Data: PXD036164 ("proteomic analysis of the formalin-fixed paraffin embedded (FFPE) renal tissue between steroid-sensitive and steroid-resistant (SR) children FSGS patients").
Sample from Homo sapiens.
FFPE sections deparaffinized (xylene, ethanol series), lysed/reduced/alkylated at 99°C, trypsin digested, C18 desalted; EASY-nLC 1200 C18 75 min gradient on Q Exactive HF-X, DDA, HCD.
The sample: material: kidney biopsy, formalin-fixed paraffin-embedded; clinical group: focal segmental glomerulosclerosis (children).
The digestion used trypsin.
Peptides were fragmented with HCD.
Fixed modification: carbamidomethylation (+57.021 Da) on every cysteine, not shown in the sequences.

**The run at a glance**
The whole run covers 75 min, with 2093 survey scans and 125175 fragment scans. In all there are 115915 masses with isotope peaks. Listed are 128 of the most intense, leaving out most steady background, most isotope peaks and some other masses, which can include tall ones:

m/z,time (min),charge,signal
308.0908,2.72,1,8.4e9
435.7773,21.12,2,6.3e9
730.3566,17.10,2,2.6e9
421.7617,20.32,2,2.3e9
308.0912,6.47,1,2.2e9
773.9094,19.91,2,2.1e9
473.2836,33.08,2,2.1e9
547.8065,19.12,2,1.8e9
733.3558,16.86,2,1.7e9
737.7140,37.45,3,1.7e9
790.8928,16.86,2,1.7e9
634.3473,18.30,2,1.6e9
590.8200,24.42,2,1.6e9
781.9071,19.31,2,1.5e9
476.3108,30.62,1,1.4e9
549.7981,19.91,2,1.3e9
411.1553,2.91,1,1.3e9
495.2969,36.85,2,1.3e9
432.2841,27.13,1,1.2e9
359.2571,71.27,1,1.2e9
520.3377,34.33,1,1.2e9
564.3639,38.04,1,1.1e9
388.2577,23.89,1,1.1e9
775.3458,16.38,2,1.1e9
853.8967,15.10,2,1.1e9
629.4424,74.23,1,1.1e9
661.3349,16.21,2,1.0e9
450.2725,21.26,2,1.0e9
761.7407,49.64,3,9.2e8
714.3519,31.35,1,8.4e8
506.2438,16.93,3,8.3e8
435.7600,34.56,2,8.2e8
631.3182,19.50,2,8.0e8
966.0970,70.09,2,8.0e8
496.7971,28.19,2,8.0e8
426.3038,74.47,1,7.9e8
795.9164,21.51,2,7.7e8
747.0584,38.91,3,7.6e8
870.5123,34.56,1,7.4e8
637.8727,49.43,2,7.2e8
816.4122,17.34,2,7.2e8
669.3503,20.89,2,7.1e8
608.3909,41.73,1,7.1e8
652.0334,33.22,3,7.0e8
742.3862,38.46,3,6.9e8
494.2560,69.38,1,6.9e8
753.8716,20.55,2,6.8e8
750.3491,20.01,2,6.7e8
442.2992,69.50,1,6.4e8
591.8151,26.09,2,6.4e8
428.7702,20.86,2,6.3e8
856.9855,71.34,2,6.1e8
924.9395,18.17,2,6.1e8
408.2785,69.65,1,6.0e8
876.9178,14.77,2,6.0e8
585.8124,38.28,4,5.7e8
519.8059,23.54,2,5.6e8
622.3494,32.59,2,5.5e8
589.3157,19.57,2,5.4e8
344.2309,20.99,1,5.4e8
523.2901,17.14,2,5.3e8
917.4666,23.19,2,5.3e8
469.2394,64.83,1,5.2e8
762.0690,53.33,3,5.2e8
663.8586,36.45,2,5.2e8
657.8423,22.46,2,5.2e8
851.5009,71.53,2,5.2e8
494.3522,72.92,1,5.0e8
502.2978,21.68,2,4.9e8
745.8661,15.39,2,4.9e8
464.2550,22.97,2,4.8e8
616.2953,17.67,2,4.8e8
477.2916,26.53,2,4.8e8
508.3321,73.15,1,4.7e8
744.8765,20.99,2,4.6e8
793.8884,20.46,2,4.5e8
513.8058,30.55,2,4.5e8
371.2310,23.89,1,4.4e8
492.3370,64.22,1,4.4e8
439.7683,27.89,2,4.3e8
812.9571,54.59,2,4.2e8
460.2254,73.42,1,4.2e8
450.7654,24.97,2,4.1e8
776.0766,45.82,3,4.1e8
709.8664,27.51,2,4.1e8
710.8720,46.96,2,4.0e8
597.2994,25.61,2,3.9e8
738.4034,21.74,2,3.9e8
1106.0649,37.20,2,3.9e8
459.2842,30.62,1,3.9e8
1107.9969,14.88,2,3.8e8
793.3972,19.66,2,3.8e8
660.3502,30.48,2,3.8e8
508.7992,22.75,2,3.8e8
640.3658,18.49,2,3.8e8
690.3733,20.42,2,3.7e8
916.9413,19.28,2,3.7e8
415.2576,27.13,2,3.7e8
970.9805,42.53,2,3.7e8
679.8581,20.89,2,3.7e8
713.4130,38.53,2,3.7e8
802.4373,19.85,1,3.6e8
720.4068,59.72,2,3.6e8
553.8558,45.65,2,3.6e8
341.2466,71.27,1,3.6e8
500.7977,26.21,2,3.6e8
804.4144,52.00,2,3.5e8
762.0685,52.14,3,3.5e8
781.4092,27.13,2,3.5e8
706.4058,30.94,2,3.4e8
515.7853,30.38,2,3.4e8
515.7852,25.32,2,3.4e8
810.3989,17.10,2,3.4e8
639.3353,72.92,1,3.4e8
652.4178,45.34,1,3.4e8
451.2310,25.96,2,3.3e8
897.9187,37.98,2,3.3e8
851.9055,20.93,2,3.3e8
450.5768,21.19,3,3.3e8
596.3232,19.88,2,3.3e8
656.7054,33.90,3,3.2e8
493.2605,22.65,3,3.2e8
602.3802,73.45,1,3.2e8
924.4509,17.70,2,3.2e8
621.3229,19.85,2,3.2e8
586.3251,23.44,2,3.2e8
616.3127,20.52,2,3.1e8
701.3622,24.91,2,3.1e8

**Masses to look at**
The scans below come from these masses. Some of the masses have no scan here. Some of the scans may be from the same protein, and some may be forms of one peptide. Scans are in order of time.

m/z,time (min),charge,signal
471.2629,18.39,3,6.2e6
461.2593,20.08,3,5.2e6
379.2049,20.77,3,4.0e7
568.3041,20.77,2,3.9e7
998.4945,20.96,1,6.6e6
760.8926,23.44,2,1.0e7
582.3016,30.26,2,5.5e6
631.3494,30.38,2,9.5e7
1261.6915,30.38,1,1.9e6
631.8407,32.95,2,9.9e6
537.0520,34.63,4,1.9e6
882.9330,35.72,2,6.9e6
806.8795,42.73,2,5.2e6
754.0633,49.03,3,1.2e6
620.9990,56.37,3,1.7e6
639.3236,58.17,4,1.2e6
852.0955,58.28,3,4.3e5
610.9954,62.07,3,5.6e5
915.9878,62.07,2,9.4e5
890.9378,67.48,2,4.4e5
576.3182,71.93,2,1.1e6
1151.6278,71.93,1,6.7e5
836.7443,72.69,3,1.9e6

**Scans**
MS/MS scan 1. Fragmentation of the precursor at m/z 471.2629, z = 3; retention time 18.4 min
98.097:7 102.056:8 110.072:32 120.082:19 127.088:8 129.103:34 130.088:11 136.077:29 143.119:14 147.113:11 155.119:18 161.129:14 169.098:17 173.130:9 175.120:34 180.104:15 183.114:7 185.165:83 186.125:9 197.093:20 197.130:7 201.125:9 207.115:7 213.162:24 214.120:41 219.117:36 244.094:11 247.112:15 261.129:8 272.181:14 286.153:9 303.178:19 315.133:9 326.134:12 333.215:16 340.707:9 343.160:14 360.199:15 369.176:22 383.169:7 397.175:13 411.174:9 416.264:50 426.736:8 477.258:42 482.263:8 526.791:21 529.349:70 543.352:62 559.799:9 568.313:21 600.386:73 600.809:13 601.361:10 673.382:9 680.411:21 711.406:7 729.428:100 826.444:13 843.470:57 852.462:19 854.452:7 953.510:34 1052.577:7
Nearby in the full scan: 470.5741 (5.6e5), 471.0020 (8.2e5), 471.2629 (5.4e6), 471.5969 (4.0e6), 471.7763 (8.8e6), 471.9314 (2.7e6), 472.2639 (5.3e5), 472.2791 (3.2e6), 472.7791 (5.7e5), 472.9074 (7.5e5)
Candidates, best first: none found

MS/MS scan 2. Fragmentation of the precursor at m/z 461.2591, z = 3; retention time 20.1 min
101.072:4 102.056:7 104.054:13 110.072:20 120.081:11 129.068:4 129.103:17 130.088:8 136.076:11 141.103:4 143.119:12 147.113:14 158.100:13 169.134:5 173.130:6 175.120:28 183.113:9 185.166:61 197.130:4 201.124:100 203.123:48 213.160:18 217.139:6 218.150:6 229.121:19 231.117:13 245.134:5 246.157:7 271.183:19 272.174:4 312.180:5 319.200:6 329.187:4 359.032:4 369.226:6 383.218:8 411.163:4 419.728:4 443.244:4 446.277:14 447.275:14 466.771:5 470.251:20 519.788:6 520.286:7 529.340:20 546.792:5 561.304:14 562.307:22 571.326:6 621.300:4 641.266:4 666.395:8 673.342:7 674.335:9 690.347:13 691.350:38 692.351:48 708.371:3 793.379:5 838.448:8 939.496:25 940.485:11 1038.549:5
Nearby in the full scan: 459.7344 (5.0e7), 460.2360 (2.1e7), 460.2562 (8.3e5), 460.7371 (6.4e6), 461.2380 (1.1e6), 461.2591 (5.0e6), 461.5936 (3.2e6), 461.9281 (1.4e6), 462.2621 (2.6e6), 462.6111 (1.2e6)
Candidates, best first:
#1 VIMVTGDHPITAK, probability 0.99
Peak assignments:
104.05 immonium M
110.07 immonium H
129.10 y1-H2O+
130.09 y1-NH3+
147.11 y1+
185.17 a2+
201.12 y2-NH3+
213.16 b2+
218.15 y2+
319.20 y3+
411.16 int TGDH
419.73 y8++
470.25 y9++
519.79 y10++
529.34 y5+
666.40 y6+
838.45 y8+
939.50 y9+
1038.55 y10+

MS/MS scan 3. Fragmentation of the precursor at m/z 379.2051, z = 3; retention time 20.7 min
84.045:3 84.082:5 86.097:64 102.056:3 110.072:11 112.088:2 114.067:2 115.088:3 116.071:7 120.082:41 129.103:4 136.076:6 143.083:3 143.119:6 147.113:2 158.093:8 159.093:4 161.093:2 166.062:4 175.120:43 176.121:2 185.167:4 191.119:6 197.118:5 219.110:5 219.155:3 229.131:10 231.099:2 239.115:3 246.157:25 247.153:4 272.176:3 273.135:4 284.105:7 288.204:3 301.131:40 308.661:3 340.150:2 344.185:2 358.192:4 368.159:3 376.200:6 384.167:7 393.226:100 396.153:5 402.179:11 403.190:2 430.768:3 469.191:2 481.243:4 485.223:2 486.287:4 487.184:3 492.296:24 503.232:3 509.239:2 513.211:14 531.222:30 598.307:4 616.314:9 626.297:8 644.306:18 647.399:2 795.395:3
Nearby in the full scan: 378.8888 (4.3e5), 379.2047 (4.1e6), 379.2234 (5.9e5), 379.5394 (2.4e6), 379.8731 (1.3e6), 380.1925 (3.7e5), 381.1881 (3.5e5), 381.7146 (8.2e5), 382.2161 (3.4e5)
Candidates, best first:
#1 YHTEIVFAR, probability 0.99
Peak assignments:
84.05 immonium E-H2O
86.10 immonium L/I
102.06 immonium E
110.07 immonium H
112.09 immonium R-NH3
120.08 immonium F
136.08 immonium Y
158.09 y1-NH3+
175.12 y1+
176.12 y1+ isotope
197.12 y3++
229.13 y2-NH3+
231.10 int TE
239.12 int HT
246.16 y2+
273.14 a2+
301.13 b2+
344.19 int TEI
368.16 int HTE
376.20 y3-NH3+
384.17 b3-H2O+
393.23 y3+
402.18 b3+
481.24 b8++
492.30 y4+
513.21 b4-H2O+
531.22 b4+
616.31 a5+
626.30 b5-H2O+
644.31 b5+

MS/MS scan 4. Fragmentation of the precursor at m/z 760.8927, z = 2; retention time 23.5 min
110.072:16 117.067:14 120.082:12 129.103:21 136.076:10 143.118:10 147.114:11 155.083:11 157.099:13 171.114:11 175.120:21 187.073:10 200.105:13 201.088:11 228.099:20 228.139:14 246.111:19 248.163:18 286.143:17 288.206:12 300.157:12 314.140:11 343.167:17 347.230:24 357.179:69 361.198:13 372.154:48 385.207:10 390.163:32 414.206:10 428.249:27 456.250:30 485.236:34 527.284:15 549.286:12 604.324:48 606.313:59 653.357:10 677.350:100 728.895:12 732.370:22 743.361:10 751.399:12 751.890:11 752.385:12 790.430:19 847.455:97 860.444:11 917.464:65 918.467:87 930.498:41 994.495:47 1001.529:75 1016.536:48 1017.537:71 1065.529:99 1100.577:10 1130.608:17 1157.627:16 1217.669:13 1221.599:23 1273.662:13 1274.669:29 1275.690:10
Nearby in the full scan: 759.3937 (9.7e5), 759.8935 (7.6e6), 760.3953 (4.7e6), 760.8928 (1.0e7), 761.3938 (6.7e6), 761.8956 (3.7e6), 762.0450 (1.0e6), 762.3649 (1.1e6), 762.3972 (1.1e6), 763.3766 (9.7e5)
Candidates, best first: no reliable match

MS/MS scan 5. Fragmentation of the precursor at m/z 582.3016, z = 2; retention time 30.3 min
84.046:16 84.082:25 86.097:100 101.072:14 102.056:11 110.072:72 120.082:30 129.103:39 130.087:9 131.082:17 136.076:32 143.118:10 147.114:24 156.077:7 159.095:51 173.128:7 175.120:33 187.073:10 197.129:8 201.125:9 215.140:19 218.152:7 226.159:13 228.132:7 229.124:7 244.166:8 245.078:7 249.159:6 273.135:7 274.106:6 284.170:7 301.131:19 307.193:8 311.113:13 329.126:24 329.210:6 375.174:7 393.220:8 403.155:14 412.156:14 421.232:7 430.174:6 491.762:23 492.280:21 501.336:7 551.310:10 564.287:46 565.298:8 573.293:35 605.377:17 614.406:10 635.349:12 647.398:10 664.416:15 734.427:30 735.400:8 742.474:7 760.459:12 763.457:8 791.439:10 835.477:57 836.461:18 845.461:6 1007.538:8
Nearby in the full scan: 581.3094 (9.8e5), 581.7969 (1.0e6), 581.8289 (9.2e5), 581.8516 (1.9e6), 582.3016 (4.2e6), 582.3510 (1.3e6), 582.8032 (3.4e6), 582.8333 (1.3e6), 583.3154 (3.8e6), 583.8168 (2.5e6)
Compared with scan 3, this peptide measures about 28.00 Da heavier. The peaks in common include that scan's y1+ and y3+. Shifted by that mass: scan 3's b2+ to 329.13, b3+ to 430.17.
Candidates, best first:
#1 [Formyl]-YHTEIVFAR, probability 0.80
#2 something else, probability 0.20
Peak assignments:
84.05 immonium E-H2O
86.10 immonium L/I
102.06 immonium E
110.07 immonium H
120.08 immonium F
136.08 immonium Y
175.12 y1+
301.13 a2+
311.11 b2-H2O+
329.13 b2+
393.22 y3+
412.16 b3-H2O+
430.17 b3+
573.29 prec-H2O++
605.38 y5+
734.43 y6+
835.48 y7+

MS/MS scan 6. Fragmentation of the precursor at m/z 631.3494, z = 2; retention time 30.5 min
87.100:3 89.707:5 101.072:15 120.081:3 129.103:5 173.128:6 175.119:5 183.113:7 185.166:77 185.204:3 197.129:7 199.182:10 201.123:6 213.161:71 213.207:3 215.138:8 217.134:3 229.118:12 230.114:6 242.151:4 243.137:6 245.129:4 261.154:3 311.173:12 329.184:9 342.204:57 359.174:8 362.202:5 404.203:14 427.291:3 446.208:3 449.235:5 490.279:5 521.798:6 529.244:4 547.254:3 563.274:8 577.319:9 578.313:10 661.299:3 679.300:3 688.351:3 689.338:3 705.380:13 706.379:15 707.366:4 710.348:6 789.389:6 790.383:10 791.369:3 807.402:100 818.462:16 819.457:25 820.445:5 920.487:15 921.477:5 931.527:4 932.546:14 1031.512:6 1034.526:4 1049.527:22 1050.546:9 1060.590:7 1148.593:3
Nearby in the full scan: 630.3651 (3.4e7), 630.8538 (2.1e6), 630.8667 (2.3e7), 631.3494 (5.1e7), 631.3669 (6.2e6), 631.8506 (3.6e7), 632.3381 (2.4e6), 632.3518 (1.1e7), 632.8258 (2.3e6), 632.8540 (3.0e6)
Candidates, best first:
#1 IVEIPFNSTNK, probability 0.99
Peak assignments:
120.08 immonium F
129.10 y1-H2O+
185.17 a2+
201.12 int VE-CO
213.16 b2+
217.13 int PF-CO
229.12 int VE
245.13 int PF
261.15 y2+
342.20 b3+
359.17 int PFN
362.20 y3+
404.20 y7++
449.24 y4+
547.25 int PFNST
563.27 y5+
661.30 int PFNSTN
710.35 y6+
789.39 y7-H2O+
790.38 y7-NH3+
807.40 y7+
920.49 y8+
1031.51 y9-H2O+
1049.53 y9+
1148.59 y10+

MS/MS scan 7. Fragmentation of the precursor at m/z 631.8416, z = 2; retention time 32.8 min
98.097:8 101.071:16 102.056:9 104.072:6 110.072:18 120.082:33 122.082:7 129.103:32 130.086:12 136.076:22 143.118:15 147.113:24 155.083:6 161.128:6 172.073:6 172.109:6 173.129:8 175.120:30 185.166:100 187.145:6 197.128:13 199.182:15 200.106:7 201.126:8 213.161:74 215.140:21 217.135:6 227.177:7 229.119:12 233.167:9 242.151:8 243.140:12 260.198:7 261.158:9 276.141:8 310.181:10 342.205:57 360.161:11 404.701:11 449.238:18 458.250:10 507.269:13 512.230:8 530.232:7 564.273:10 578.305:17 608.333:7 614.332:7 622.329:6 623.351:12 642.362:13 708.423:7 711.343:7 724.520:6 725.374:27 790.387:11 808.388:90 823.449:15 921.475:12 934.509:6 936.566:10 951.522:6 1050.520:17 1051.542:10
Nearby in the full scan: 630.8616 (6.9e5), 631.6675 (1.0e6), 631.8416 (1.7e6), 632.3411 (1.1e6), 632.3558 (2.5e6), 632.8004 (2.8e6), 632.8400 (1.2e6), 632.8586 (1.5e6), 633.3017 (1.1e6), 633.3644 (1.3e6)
Relative to scan 6, the neutral mass is about 0.98 Da heavier. Recurring here: scan 6's b2+, b3+, y2+ and y4+. Moved by the same mass, divided by the ion's charge: that scan's y5+ to 564.27, y6+ to 711.34, y7+ to 808.39, y7++ to 404.70, y8+ to 921.48.
Candidates, best first:
#1 IVEIPFN[Deamidated]STNK, probability 0.98
Peak assignments:
102.06 immonium E
120.08 immonium F
129.10 y1-H2O+
130.09 y1-NH3+
147.11 y1+
185.17 a2+
201.13 int VE-CO
213.16 b2+
229.12 int VE
261.16 y2+
342.21 b3+
360.16 int PFN[Deamidated]
404.70 y7++
449.24 y4+
564.27 y5+
711.34 y6+
790.39 y7-H2O+
808.39 y7+
921.48 y8+
1050.52 y9+

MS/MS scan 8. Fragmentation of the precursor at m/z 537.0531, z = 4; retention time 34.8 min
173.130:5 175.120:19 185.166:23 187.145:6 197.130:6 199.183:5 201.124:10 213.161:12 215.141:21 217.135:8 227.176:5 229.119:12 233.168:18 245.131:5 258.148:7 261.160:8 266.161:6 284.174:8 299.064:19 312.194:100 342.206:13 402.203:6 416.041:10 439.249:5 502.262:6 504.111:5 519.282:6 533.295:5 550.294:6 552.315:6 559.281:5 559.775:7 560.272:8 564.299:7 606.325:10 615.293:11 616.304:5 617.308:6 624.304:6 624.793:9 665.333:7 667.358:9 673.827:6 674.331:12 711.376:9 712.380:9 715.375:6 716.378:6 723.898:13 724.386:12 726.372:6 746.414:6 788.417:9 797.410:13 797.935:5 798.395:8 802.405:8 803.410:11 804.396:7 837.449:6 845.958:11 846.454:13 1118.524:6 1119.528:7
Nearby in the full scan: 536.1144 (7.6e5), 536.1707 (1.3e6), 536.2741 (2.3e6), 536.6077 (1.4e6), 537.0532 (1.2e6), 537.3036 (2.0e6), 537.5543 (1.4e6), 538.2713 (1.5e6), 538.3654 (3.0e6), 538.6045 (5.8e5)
Candidates, best first:
#1 IVEIPFNSTNK[Methyl]YQLSIHK, probability 0.35
#2 something else, probability 0.65
Peak assignments:
185.17 a2+
213.16 b2+
266.16 y2-H2O+
284.17 y2+
342.21 b3+
564.30 y14+++
715.38 y12-NH3++
723.90 y12++
788.42 y13-H2O++
837.45 y14-NH3++
845.96 y14++
846.45 y14++ isotope

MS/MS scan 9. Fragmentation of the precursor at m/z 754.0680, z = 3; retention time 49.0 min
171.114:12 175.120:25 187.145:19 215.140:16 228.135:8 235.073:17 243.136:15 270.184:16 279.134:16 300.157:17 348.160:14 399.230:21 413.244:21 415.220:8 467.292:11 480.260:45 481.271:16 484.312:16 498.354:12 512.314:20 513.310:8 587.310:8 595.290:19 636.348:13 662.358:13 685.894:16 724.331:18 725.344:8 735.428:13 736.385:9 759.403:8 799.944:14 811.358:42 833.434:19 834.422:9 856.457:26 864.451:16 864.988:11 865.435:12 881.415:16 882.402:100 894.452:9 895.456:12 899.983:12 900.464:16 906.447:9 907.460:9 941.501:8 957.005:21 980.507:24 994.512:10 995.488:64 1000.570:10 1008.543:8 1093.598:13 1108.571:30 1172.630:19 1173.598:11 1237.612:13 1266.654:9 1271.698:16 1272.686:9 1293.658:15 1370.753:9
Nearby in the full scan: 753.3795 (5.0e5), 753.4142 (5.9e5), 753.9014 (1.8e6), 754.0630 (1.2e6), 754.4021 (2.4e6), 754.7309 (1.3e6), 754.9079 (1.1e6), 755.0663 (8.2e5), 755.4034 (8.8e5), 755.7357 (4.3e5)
Candidates, best first:
#1 M[Oxidation]SINAEEVVVGDLVEVK[Dimethyl]GGDR, probability 0.80
#2 something else, probability 0.20
Peak assignments:
175.12 y1+
235.07 b2+
348.16 b3+
636.35 y12++
685.89 y13++
735.43 y14++
799.94 y15++
864.45 y16++
899.98 y17++
957.01 y18++
1000.57 y9+
1172.63 y11+
1271.70 y12+
1370.75 y13+

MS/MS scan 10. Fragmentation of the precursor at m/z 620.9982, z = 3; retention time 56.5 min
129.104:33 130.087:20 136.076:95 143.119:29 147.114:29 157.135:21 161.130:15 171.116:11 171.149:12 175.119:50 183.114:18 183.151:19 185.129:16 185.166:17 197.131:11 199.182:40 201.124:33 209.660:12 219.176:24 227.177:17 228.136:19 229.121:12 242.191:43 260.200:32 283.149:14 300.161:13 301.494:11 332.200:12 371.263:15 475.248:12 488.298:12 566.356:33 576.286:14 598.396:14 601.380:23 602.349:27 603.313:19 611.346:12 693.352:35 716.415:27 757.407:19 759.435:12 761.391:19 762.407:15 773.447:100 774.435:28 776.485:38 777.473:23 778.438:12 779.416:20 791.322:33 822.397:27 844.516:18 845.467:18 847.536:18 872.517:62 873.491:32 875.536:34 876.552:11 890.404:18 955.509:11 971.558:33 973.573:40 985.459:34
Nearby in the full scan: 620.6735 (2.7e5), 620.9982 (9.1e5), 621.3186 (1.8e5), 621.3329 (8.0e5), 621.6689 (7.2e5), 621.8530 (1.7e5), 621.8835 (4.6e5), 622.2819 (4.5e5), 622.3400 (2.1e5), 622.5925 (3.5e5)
Candidates, best first:
#1 M[Oxidation]SINAEEVVVGDLVE[Methyl]VK, probability 0.30
#2 M[Oxidation]SINAEEVVVGD[Methyl]LVEVK, probability 0.25
#3 M[Oxidation]SINAEEVVVGDLVEVK[Methyl], probability 0.20
#4 something else, probability 0.25
Peak assignments for the first candidate:
129.10 y1-H2O+
130.09 y1-NH3+
147.11 y1+
601.38 y5+
716.42 y6+
757.41 y14++
773.45 y7+
791.32 b7+
872.52 y8+
890.40 b8+

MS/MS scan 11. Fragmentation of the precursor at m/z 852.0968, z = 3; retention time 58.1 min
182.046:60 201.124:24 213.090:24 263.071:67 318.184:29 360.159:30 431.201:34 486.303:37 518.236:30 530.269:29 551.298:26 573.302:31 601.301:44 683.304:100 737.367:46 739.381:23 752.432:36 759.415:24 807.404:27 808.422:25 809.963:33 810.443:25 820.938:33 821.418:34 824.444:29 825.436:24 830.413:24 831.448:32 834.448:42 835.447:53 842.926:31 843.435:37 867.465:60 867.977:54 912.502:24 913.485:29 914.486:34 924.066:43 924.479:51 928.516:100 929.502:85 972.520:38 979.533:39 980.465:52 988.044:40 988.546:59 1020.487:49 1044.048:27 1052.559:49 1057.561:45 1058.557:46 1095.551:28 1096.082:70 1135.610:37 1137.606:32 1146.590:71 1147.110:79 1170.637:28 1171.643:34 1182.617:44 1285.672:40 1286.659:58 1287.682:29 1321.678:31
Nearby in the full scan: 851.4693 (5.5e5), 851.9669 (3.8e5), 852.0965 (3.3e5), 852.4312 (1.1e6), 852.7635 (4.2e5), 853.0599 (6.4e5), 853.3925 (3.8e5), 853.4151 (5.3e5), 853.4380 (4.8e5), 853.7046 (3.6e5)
Candidates, best first:
#1 DM[Oxidation]TSEQLDDILK[Methyl]YHTEIVFAR, probability 0.35
#2 something else, probability 0.65
Peak assignments:
263.07 b2+
318.18 int VFA
752.43 y12++
809.96 y13++
867.47 y14++
972.52 y8+
979.53 y16-NH3++
988.04 y16++
988.55 y16++ isotope
1044.05 y17-NH3++
1052.56 y17++
1096.08 y18++
1135.61 y9+
1137.61 y19-H2O++
1146.59 y19++

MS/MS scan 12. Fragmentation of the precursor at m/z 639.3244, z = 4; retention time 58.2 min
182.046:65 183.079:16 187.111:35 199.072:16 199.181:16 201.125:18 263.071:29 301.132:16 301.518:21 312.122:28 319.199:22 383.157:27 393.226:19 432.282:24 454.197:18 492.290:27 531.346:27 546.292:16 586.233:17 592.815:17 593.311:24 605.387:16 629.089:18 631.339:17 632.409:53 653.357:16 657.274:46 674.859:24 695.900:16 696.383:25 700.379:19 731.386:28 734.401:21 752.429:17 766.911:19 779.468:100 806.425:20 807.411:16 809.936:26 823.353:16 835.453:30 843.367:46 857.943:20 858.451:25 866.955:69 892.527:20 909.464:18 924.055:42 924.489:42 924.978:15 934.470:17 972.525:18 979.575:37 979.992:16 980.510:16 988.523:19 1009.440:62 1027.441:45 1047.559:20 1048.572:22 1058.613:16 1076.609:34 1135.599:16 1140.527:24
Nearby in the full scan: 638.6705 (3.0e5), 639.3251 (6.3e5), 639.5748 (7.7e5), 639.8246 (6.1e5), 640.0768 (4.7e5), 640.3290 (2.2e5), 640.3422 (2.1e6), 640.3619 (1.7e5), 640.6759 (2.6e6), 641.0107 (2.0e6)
Candidates, best first:
#1 DM[Oxidation]TSEQLDDILK[Methyl]YHTEIVFAR, probability 0.35
#2 something else, probability 0.65
Peak assignments:
199.07 b2-CH4SO+
263.07 b2+
393.23 y3+
492.29 y4+
605.39 y5+
695.90 y11++
752.43 y12++
809.94 y13++
835.45 y7+
858.45 y14-H2O++
972.53 y8+
1135.60 y9+

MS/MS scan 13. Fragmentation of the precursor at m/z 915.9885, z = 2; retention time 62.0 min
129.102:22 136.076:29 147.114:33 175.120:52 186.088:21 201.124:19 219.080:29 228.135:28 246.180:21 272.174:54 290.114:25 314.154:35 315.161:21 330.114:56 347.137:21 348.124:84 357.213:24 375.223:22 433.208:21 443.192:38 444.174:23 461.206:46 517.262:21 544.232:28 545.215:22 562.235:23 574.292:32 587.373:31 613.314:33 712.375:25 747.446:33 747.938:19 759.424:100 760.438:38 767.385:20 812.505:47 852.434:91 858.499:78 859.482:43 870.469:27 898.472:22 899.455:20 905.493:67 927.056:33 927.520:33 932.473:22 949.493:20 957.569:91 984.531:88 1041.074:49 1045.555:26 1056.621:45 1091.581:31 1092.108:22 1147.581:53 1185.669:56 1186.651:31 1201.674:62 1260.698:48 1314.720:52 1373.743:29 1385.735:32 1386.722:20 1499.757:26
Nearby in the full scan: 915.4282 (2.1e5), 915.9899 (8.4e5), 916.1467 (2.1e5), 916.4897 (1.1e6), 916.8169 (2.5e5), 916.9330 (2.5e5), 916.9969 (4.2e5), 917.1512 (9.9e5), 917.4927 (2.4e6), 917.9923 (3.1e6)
Candidates, best first:
#1 MSINAEEVVVGDLVEVK, probability 0.99
Peak assignments:
129.10 y1-H2O+
147.11 y1+
219.08 b2+
246.18 y2+
314.15 b3-H2O+
357.21 y3-H2O+
375.22 y3+
444.17 int NAEE
587.37 y5+
759.42 y7+
858.50 y8+
957.57 y9+
1056.62 y10+
1185.67 y11+
1314.72 y12+
1385.74 y13+

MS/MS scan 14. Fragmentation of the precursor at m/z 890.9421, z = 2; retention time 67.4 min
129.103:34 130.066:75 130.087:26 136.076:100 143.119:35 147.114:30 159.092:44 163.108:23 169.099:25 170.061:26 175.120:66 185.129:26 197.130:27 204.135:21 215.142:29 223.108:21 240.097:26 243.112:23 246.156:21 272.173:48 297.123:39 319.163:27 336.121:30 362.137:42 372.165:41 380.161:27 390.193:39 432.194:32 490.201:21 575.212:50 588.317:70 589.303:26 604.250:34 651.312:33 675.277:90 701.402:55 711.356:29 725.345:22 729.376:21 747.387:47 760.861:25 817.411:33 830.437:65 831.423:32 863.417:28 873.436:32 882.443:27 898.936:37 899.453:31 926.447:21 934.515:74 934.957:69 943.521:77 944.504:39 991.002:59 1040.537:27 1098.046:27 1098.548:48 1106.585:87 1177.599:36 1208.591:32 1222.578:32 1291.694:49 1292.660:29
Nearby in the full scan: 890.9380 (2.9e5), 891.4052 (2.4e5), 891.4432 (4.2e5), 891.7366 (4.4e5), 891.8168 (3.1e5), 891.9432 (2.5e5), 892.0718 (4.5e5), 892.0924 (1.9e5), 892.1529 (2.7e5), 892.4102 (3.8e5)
Candidates, best first:
#1 [Formyl]-DAFQNAYLELGGLGER, probability 0.90
Peak assignments:
136.08 immonium Y
175.12 y1+
362.14 b3+
490.20 b4+
588.32 y6+
589.30 y11++
604.25 b5+
675.28 b6+
701.40 y7+
830.44 y8+
943.52 y9+
1106.59 y10+
1177.60 y11+
1291.69 y12+

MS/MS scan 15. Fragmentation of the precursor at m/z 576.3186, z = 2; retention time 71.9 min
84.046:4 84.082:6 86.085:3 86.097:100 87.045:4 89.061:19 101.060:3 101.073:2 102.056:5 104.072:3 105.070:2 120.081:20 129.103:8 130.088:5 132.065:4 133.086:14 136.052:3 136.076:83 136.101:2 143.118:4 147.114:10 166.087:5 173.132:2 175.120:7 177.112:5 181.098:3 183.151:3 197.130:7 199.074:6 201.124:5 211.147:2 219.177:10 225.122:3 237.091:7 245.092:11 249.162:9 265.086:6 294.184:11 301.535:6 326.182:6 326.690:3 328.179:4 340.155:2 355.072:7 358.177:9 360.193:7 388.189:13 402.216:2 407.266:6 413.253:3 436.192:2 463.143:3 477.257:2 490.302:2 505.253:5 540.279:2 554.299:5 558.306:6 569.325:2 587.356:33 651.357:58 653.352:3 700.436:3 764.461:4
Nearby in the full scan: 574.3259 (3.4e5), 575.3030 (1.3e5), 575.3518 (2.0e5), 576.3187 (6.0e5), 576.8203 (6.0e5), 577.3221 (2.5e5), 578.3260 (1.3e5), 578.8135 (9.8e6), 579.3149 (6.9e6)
Candidates, best first:
#1 [Gln->pyro-Glu]-QLYLPM[Oxidation]LFK, probability 0.99
Peak assignments:
84.05 a1+
84.08 immonium K-NH3
86.10 immonium L/I
120.08 immonium F
129.10 y1-H2O+
130.09 y1-NH3+
136.08 immonium Y
147.11 y1+
183.15 int LP-CO
197.13 a2+
211.15 int LP
225.12 b2+
294.18 y2+
326.18 y5++
360.19 a3+
388.19 b3+
407.27 y3+
490.30 y4-CH4SO+
505.25 int PM[Oxidation]LF
554.30 y4+
587.36 y5-CH4SO+
651.36 y5+

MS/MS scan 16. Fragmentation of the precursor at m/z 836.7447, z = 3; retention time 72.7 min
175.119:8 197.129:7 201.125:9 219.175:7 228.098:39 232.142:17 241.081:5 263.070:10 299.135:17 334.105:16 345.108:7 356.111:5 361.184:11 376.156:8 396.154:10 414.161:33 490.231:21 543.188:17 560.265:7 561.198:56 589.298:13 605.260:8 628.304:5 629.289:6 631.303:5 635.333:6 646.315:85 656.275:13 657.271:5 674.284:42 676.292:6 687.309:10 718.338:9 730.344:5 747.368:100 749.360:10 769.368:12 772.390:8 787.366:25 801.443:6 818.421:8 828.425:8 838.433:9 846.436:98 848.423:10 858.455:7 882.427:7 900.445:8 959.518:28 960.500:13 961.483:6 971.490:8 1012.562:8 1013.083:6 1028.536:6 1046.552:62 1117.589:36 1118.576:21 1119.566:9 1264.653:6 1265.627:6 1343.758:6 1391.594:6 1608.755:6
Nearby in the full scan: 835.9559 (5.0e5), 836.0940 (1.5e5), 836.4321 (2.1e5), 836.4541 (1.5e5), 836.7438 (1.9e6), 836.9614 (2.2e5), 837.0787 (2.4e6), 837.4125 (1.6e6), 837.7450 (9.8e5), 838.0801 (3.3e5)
Candidates, best first:
#1 [Formyl]-QAADM[Oxidation]ILLDDNFASIVTGVEEGR, probability 0.90
Peak assignments:
175.12 y1+
201.13 int SI
228.10 b2+
232.14 y2+
263.07 int DM[Oxidation]
299.14 b3+
334.11 int ADM[Oxidation]
345.11 int DDN
361.18 y3+
376.16 int DM[Oxidation]I
396.15 b4-H2O+
414.16 b4+
490.23 y4+
543.19 b5-H2O+
561.20 b5+
589.30 y5+
628.30 y6-H2O+
629.29 y6-NH3+
646.32 y6+
656.28 b6-H2O+
674.28 b6+
730.34 y7-NH3+
747.37 y7+
769.37 b7-H2O+
787.37 b7+
828.43 y8-H2O+
846.44 y8+
882.43 b8-H2O+
900.45 b8+
959.52 y9+
1028.54 y10-H2O+
1046.55 y10+
1117.59 y11+
1264.65 y12+
1391.59 b12+
1608.76 y15+

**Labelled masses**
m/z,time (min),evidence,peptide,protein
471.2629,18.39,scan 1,not assigned,-
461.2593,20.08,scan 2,VIMVTGDHPITAK,ATP1A1 (or a close relative)
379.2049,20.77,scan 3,YHTEIVFAR,ATP1A1
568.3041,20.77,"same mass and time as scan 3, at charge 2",YHTEIVFAR,ATP1A1
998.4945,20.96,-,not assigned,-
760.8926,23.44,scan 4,not assigned,-
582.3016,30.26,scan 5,[Formyl]-YHTEIVFAR (uncertain),"ATP1A1, if the peptide is right"
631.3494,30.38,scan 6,IVEIPFNSTNK,ATP1A1
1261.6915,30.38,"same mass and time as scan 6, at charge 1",IVEIPFNSTNK,ATP1A1
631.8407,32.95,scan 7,IVEIPFN[Deamidated]STNK,ATP1A1
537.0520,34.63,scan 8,IVEIPFNSTNK[Methyl]YQLSIHK (only a guess),"ATP1A1, if the peptide is right"
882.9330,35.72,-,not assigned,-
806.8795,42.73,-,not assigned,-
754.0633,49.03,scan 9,M[Oxidation]SINAEEVVVGDLVEVK[Dimethyl]GGDR (uncertain),"ATP1A1, if the peptide is right"
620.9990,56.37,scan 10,M[Oxidation]SINAEEVVVGDLVE[Methyl]VK (only a guess),"ATP1A1, if the peptide is right"
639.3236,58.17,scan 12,DM[Oxidation]TSEQLDDILK[Methyl]YHTEIVFAR (only a guess),"ATP1A1, if the peptide is right"
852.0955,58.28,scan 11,DM[Oxidation]TSEQLDDILK[Methyl]YHTEIVFAR (only a guess),"ATP1A1, if the peptide is right"
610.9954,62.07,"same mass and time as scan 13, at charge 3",MSINAEEVVVGDLVEVK,ATP1A1
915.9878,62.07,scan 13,MSINAEEVVVGDLVEVK,ATP1A1
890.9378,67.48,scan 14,[Formyl]-DAFQNAYLELGGLGER,ATP1A1
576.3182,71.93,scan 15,[Gln->pyro-Glu]-QLYLPM[Oxidation]LFK,XPO1
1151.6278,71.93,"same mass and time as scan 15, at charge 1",[Gln->pyro-Glu]-QLYLPM[Oxidation]LFK,XPO1
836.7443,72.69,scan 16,[Formyl]-QAADM[Oxidation]ILLDDNFASIVTGVEEGR,ATP1A1 (or a close relative)

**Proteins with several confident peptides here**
- Scans 2, 3, 6, 7, 13, 14 and 16: 6 peptides of Sodium/potassium-transporting ATPase subunit alpha-1 (ATP1A1, P05023). These scans cover residues 178-194, 477-487, 536-551, 613-625, 684-692 and 744-766 of its 1023 residues. 2 of the peptides could also come from a close relative. Scans 5, 8, 9, 10, 11 and 12 may belong here too.